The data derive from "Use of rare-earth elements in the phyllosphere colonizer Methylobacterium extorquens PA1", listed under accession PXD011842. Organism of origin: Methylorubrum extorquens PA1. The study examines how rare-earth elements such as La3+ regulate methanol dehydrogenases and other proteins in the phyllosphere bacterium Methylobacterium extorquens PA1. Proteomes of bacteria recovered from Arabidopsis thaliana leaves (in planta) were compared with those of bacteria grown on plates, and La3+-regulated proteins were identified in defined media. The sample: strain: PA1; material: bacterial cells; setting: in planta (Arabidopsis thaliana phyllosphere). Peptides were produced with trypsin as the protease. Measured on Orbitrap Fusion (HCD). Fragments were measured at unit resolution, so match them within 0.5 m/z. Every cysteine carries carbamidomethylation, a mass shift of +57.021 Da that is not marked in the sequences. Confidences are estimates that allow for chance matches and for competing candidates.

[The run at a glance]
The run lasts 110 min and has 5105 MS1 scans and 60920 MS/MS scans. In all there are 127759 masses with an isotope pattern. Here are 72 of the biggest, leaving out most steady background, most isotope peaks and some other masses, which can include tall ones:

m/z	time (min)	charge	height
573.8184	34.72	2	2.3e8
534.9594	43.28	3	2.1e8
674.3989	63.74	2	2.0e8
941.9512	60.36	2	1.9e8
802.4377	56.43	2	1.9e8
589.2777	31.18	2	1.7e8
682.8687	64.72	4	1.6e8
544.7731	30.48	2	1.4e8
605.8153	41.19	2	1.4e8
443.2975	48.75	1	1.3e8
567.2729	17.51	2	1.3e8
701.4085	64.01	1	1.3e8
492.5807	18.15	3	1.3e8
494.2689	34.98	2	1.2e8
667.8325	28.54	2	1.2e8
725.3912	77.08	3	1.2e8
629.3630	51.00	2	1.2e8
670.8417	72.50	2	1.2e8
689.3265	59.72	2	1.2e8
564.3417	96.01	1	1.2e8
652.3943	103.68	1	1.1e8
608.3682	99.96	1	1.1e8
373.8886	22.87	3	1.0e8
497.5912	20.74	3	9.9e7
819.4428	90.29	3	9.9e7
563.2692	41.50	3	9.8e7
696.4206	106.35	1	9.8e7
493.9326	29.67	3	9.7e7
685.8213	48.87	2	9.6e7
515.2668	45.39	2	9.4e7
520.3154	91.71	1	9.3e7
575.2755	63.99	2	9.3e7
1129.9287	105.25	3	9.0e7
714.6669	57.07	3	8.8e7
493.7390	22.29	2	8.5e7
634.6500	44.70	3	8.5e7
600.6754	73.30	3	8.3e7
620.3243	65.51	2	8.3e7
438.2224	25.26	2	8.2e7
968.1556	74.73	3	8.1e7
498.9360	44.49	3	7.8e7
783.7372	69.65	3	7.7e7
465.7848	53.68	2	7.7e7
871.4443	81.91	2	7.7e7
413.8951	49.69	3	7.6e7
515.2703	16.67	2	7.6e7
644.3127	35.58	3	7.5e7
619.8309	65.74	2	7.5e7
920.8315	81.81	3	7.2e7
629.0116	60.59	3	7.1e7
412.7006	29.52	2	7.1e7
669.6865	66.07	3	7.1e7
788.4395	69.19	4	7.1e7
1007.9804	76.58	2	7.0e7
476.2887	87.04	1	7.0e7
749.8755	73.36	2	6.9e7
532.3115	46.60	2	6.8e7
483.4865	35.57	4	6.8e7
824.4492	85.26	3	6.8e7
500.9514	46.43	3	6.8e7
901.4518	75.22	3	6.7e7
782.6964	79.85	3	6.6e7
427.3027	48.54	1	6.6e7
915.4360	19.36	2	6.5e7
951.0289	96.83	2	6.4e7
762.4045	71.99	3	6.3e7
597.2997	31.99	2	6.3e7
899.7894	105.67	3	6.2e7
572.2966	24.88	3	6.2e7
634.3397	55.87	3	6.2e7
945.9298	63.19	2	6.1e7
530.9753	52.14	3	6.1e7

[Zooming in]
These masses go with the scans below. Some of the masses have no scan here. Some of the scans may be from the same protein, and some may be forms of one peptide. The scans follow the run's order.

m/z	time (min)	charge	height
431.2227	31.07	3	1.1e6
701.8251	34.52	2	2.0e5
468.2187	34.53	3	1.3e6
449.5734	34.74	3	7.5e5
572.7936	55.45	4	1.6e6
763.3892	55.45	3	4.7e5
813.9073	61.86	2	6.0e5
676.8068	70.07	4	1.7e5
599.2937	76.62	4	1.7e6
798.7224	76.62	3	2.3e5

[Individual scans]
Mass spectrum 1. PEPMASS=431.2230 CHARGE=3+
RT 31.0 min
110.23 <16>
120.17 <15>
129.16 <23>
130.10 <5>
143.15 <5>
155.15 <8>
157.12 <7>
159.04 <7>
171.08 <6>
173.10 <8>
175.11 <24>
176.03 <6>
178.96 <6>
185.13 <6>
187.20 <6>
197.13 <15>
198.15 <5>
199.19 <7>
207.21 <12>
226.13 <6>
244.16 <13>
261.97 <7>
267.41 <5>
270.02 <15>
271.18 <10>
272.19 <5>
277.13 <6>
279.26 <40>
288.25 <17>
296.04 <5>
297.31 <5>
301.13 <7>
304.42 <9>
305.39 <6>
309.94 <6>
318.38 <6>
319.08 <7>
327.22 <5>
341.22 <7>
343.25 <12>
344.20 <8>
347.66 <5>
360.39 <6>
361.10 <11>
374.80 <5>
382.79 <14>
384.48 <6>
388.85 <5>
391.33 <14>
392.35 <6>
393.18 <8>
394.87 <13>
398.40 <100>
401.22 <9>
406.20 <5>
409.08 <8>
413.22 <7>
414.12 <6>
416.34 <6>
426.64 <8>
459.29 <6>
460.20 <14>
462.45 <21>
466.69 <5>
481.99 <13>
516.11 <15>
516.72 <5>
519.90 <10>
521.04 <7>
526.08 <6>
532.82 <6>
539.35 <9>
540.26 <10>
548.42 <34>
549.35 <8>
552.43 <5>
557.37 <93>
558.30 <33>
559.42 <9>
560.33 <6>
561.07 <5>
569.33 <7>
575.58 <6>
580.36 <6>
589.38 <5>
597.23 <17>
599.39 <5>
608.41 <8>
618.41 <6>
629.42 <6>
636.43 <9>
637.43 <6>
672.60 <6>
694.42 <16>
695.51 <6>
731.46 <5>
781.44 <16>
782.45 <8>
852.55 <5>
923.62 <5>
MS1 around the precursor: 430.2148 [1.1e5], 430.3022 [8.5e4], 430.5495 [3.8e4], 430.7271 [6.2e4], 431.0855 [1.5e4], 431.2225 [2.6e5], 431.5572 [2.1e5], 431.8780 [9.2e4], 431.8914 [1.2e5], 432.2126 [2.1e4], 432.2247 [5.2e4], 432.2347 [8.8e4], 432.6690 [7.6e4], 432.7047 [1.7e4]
Matches:
#1 VPGDAASHPVWR (prob. 0.99)
Protein: Dihydroorotase (BK022_21400, A0A1S1NWN6, Methylorubrum extorquens)
Assigned peaks:
imm. H	110.23
y1-H2O	157.12
imm. W	159.04
y1	175.11
b2	197.13
a3	226.13
y4++	279.26
y2-H2O	343.25
y2	361.10
y6++	391.33
y11+++	398.40
y7++	426.64
y3	460.20
y8++	462.45
y9++	519.90
y4-H2O or y10-H2O++	539.35
y4-NH3	540.26
y10++	548.42
y4	557.37
y4 isotope	558.30
y11++	597.23
y5	694.42
y5 isotope	695.51
y6	781.44
y6 isotope	782.45
y7	852.55

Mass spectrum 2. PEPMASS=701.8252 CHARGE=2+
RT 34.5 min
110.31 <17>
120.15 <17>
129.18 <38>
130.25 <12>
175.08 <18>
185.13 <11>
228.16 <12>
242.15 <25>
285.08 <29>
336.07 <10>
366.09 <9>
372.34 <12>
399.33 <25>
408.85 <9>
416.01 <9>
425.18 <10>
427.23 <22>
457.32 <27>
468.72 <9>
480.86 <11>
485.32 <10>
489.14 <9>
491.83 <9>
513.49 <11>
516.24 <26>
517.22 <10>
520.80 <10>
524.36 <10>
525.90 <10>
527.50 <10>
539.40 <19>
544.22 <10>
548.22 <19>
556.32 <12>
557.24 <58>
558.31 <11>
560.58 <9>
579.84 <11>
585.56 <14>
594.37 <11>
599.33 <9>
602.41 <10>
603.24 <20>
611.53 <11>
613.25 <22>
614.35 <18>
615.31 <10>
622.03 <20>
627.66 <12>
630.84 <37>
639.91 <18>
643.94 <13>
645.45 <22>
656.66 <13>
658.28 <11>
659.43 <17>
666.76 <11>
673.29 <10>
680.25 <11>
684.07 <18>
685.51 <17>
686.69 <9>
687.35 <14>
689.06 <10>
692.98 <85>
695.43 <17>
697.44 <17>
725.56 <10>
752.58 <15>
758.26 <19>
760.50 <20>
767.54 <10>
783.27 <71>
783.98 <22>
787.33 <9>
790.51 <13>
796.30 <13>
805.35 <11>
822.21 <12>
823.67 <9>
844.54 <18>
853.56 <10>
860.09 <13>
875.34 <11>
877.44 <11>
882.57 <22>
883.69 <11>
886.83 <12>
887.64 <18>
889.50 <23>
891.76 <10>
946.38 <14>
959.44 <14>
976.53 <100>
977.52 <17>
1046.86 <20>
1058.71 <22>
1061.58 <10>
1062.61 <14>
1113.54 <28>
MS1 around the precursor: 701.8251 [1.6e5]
Matches:
#1 AAFHSEDEPMLR (prob. 0.99)
Protein: Dihydroorotase (BK022_21400, A0A1S1NWN6, Methylorubrum extorquens)
Assigned peaks:
imm. F	120.15
a4	399.33
b4	427.23
y9++	557.24
y10++	630.84
y5	645.45
precursor-H2O++	692.98
y6	760.50
y7	889.50
y8	976.53
y8 isotope	977.52
y9	1113.54

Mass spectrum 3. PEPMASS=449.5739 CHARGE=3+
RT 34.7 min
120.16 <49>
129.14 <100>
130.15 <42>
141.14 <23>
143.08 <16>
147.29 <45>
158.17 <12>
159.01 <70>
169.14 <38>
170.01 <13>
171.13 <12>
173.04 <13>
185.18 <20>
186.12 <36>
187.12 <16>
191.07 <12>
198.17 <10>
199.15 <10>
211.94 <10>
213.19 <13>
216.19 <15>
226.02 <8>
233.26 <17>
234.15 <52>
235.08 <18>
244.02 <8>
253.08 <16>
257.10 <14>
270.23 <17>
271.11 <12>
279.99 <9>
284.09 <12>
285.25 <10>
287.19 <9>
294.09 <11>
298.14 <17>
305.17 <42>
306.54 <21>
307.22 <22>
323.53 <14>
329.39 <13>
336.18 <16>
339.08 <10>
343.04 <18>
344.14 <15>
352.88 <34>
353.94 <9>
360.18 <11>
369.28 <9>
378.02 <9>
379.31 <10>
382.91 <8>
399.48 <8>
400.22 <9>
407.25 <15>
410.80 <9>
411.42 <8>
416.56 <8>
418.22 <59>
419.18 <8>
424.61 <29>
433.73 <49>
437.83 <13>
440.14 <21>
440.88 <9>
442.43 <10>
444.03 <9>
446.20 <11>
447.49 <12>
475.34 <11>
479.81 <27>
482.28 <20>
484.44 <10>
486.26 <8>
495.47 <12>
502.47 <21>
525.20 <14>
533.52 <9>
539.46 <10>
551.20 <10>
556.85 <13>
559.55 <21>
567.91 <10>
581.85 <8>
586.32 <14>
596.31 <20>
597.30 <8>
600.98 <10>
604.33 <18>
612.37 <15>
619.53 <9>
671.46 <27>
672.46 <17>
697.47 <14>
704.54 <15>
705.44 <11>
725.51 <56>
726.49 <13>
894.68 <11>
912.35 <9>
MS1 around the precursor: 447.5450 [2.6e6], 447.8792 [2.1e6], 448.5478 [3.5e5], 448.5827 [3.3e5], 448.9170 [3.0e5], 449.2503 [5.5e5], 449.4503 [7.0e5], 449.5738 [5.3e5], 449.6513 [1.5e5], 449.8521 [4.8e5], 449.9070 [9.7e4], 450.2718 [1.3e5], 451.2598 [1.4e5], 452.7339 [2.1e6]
Matches:
#1 ETIRNEWIASK (prob. 0.99)
Protein: Dihydroorotase (BK022_21400, A0A1S1NWN6, Methylorubrum extorquens)
Assigned peaks:
y1-H2O	129.14
y1	147.29
imm. W	159.01
y2	234.15
y3	305.17
y4	418.22
y4 isotope	419.18
b4-H2O	482.28
y8++	502.47
y5	604.33

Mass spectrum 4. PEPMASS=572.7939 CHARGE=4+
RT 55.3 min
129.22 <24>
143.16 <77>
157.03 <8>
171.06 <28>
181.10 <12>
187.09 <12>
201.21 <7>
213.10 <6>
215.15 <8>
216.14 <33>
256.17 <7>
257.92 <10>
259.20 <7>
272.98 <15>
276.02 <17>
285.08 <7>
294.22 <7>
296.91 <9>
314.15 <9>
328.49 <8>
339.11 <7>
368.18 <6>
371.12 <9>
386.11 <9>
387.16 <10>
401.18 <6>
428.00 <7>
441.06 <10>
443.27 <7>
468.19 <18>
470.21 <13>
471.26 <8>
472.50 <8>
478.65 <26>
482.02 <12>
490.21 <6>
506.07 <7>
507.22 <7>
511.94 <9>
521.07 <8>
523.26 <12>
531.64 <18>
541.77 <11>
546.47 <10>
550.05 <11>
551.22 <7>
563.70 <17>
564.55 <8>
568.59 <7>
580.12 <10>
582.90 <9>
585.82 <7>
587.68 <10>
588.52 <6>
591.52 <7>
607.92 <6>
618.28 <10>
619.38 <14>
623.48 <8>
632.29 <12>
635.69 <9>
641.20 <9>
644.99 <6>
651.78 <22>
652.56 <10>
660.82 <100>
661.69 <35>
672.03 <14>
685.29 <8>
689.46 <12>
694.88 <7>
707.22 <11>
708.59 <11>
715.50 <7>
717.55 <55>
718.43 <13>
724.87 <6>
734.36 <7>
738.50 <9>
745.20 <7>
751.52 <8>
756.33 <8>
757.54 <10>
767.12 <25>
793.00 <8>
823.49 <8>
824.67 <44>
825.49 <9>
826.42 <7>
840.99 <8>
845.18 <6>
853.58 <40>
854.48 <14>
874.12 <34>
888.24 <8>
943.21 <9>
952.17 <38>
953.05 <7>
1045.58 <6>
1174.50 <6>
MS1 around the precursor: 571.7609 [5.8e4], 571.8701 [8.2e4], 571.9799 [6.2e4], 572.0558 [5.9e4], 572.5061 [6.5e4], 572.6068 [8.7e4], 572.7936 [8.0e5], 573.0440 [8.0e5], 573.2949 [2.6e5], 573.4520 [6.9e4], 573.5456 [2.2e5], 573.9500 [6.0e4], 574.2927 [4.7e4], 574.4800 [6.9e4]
Matches:
#1 GLSQGVVDVLGSDHAPHTLEEK (prob. 0.99)
Protein: Dihydroorotase (BK022_21400, A0A1S1NWN6, Methylorubrum extorquens)
Assigned peaks:
a2	143.16
b2	171.06
y2-NH3	259.20
y2	276.02
b4-H2O	368.18
b4	386.11
y3-H2O	387.16
y12+++	441.06
b5	443.27
y15+++	550.05
y5	619.38
y11++	632.29
b7	641.20
y12++	660.82
y13++	717.55
y14++ or b16++	767.12
y15++	824.67
y7	853.58
y7 isotope	854.48
y16++	874.12
y18++	952.17

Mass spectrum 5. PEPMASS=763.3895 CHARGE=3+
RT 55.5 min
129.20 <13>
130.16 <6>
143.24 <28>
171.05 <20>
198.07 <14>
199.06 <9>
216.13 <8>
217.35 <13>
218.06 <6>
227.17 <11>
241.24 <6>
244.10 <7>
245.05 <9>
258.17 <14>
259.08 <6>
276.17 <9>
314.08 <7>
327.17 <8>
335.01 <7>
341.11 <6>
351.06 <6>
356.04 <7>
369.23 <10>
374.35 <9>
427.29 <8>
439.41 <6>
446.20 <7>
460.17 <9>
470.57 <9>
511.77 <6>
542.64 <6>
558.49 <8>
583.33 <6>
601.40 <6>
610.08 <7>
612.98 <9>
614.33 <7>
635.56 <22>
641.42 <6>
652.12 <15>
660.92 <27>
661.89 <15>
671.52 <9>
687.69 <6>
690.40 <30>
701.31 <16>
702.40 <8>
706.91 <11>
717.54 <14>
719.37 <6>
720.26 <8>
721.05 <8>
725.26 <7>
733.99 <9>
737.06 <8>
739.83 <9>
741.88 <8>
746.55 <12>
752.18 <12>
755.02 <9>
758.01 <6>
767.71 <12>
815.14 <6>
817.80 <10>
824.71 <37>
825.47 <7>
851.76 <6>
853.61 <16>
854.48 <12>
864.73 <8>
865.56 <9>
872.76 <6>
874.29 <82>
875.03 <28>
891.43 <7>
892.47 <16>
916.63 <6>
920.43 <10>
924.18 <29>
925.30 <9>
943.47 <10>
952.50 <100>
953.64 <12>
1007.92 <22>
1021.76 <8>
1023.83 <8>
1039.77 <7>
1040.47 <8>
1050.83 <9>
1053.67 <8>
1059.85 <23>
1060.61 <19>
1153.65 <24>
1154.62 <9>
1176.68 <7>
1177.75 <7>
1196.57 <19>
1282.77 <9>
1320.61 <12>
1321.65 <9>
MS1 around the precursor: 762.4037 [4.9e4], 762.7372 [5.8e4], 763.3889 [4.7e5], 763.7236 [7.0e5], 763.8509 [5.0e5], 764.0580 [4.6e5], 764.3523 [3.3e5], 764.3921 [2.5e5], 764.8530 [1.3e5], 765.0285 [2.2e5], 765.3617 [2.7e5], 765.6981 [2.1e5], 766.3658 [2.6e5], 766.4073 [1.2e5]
Same neutral mass as scan 4, in a different charge state and at about the same time. The peaks in common include scan 4's b2, b7, y2, y7, y12++, y13++, y15++ and y16++.
Matches:
#1 GLSQGVVDVLGSDHAPHTLEEK (prob. 0.90)
Protein: Dihydroorotase (BK022_21400, A0A1S1NWN6, Methylorubrum extorquens)
Assigned peaks:
b2	171.05
b3	258.17
y2	276.17
b4-NH3	369.23
y7++	427.29
y5-H2O	601.40
b13++	614.33
b7	641.42
y12++	660.92
y20+++	706.91
y13++	717.54
y15++	824.71
y7	853.61
y16++	874.29
y20++	1059.85
y10	1176.68
y12	1320.61
y12 isotope	1321.65

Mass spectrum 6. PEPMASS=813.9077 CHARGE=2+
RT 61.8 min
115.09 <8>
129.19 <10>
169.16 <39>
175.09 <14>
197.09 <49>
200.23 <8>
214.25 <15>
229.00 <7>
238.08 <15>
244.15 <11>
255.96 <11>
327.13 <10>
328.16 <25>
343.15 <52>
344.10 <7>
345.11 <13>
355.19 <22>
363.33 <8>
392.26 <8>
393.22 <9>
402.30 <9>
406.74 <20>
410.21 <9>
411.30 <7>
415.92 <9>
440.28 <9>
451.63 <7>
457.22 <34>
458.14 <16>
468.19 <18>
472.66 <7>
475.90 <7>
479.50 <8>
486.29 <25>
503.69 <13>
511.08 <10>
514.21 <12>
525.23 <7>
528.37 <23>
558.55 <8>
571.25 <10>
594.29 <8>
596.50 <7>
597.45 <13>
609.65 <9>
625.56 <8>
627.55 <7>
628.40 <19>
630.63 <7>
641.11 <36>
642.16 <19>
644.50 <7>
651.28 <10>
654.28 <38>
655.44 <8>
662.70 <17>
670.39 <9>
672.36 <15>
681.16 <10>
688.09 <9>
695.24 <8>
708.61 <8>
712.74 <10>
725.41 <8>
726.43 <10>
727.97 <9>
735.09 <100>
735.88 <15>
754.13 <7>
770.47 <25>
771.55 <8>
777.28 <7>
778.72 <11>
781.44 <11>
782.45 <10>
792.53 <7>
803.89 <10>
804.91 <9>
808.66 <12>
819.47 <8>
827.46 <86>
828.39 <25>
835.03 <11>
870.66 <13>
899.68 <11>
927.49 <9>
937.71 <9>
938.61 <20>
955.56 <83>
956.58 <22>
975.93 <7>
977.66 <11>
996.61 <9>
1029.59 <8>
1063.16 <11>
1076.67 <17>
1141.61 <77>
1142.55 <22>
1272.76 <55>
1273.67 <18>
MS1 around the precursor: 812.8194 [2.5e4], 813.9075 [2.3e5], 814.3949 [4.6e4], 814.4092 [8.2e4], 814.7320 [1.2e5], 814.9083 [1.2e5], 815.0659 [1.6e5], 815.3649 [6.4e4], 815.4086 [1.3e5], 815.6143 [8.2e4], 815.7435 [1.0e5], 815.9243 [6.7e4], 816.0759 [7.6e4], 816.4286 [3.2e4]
Matches:
#1 GTPVMWQGELANPAR (prob. 0.99)
Protein: Dihydroorotase (BK022_21400, A0A1S1NWN6, Methylorubrum extorquens)
Assigned peaks:
y1	175.09
b3-H2O	238.08
y3	343.15
b4	355.19
y4-NH3	440.28
y4	457.22
b5-H2O	468.19
b5	486.29
y5	528.37
a6	644.50
b6-H2O	654.28
b6-H2O isotope	655.44
b6	672.36
y13++	735.09
y7	770.47
y7 isotope	771.55
y8	827.46
y8 isotope	828.39
y9	955.56
y9 isotope	956.58
y10	1141.61
y10 isotope	1142.55
y11	1272.76
y11 isotope	1273.67

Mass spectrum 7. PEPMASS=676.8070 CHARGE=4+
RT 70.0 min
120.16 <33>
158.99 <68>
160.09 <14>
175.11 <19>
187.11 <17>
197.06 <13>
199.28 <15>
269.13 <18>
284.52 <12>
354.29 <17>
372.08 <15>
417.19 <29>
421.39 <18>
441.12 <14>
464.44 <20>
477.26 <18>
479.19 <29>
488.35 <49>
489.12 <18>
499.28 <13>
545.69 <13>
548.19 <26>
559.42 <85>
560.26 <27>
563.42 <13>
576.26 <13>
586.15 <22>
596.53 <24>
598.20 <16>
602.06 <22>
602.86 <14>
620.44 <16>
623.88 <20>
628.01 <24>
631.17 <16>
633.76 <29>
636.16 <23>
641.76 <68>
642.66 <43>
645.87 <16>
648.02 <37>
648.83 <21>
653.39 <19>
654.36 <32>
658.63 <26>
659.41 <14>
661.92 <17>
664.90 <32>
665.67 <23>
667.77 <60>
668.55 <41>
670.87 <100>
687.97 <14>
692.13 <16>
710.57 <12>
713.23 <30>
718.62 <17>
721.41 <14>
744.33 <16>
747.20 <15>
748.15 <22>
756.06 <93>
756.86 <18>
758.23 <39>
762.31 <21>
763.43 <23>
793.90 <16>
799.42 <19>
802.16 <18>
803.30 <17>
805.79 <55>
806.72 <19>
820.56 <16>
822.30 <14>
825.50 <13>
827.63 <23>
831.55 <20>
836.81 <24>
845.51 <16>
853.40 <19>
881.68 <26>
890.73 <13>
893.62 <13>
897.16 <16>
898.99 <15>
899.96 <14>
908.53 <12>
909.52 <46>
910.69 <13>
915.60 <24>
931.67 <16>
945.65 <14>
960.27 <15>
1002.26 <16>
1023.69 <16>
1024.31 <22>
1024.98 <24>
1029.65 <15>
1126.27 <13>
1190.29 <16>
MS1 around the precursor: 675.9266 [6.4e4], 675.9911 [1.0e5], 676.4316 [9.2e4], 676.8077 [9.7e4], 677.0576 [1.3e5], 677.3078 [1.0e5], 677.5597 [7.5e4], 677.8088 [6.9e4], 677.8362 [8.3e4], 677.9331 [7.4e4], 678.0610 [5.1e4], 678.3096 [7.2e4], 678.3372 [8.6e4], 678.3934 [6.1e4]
Matches:
#1 MHCDFAFWVGGTHENAGEVAALER (prob. 0.99)
Protein: Dihydroorotase (BK022_21400, A0A1S1NWN6, Methylorubrum extorquens)
Assigned peaks:
imm. F	120.16
imm. W	158.99
y1	175.11
b2	269.13
y3	417.19
y4	488.35
y5	559.42
y5 isotope	560.26
y6	658.63
b6-H2O	744.33
y15++	756.06
b6	762.31
y16++	805.79
b7	909.52
b7 isotope	910.69
y9	915.60
b18++	1024.31
y10	1029.65

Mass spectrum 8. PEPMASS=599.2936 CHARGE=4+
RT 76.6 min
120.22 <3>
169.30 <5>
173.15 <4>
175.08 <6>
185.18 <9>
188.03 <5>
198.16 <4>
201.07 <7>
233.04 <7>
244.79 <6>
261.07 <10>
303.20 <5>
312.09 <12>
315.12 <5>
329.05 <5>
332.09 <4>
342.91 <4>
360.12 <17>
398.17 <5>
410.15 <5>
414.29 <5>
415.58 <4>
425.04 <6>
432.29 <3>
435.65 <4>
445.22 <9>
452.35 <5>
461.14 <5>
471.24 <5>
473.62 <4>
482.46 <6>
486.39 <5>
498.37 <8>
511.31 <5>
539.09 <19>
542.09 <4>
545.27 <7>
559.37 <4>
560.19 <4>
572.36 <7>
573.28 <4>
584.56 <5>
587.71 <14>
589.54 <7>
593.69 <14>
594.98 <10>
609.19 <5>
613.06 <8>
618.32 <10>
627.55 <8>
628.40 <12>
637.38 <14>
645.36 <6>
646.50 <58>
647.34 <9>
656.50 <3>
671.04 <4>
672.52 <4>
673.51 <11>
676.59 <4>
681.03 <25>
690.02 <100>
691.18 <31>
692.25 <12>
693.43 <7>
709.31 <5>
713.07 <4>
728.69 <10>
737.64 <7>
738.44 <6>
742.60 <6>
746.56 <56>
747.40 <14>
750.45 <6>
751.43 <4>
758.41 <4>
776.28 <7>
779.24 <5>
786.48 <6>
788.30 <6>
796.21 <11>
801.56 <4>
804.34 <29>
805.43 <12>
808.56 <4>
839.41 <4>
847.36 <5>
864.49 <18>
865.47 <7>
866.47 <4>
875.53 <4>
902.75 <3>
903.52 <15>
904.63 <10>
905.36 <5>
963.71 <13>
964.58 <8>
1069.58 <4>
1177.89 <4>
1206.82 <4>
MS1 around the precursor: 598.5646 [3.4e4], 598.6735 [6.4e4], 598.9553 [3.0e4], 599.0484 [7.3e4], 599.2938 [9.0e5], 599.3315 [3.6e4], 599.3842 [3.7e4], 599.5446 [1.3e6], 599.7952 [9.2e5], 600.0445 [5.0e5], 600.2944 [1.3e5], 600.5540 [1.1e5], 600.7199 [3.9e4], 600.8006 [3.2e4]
Matches:
#1 MEAPFDLVLSGGTLVNHDGEHR (prob. 0.99)
Protein: Dihydroorotase (BK022_21400, A0A1S1NWN6, Methylorubrum extorquens)
Assigned peaks:
y1	175.08
a2	233.04
b2	261.07
y2	312.09
b3	332.09
y4	498.37
y9++	539.09
precursor-H2O++++	594.98
y12-H2O++	637.38
y12++	646.50
y13-H2O++	681.03
y13++	690.02
y14++	746.56
y6	750.45
y6 isotope	751.43
y15++	796.21
b7	804.34
b7 isotope	805.43
y7	864.49
y7 isotope	865.47
b8	903.52
b8 isotope	904.63

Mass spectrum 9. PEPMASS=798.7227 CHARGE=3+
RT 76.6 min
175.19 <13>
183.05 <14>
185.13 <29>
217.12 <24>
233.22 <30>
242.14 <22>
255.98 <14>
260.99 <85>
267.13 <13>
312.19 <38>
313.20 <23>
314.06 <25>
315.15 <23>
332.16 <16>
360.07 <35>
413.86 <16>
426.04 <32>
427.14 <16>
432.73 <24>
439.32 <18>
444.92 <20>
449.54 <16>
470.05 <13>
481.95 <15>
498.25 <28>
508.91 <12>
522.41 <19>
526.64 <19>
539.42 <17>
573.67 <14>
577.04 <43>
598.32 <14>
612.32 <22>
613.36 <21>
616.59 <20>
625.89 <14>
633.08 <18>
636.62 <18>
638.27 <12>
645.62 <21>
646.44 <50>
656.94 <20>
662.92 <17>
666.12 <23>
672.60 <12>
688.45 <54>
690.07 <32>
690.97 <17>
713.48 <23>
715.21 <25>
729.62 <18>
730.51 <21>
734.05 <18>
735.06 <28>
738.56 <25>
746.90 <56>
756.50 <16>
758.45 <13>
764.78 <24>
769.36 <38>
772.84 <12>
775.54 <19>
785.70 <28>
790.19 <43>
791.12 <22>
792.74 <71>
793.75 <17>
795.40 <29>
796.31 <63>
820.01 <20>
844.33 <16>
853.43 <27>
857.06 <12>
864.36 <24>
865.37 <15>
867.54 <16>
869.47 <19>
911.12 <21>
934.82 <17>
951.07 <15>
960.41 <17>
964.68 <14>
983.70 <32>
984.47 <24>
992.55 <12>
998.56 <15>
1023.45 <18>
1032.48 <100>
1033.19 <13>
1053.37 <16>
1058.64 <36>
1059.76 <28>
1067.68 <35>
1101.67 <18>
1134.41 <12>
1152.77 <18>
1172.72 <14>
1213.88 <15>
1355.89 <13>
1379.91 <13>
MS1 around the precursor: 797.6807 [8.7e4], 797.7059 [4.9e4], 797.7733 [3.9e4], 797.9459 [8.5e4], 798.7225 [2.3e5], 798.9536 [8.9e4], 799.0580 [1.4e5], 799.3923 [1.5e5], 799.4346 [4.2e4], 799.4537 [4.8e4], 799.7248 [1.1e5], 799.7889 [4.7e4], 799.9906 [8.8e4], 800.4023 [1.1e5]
The same neutral mass as scan 8, at another charge and at about the same time. Recurring here: scan 8's b3, y1, y2, y4, y7, y12++, y13++ and y15++.
Matches:
#1 MEAPFDLVLSGGTLVNHDGEHR (prob. 0.99)
Protein: Dihydroorotase (BK022_21400, A0A1S1NWN6, Methylorubrum extorquens)
Assigned peaks:
y1	175.19
b2	260.99
y2	312.19
b3-H2O	314.06
b3	332.16
y4	498.25
y12++	646.44
y19+++	688.45
y13++	690.07
precursor-H2O+++	792.74
y15++	796.31
y7	864.36
y7 isotope	865.37
y18++	983.70
b9-H2O	998.56
y19++	1032.48
y20++	1067.68

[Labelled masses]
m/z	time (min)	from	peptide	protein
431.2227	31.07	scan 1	VPGDAASHPVWR	Dihydroorotase (A0A1S1NWN6)
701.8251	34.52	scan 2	AAFHSEDEPMLR	Dihydroorotase (A0A1S1NWN6)
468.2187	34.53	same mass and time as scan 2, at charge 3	AAFHSEDEPMLR	Dihydroorotase (A0A1S1NWN6)
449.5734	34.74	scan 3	ETIRNEWIASK	Dihydroorotase (A0A1S1NWN6)
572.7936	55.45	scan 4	GLSQGVVDVLGSDHAPHTLEEK	Dihydroorotase (A0A1S1NWN6)
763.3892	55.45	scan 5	GLSQGVVDVLGSDHAPHTLEEK	Dihydroorotase (A0A1S1NWN6)
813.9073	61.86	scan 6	GTPVMWQGELANPAR	Dihydroorotase (A0A1S1NWN6)
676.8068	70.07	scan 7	MHCDFAFWVGGTHENAGEVAALER	Dihydroorotase (A0A1S1NWN6)
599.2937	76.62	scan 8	MEAPFDLVLSGGTLVNHDGEHR	Dihydroorotase (A0A1S1NWN6)
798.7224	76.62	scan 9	MEAPFDLVLSGGTLVNHDGEHR	Dihydroorotase (A0A1S1NWN6)

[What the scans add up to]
- Scans 1, 2, 3, 4, 5, 6, 7, 8 and 9: 7 peptides of Dihydroorotase (BK022_21400, A0A1S1NWN6, Methylorubrum extorquens). These scans cover residues 1-22, 118-141, 178-189, 196-207, 293-314, 386-396 and 418-432 of its 445 residues.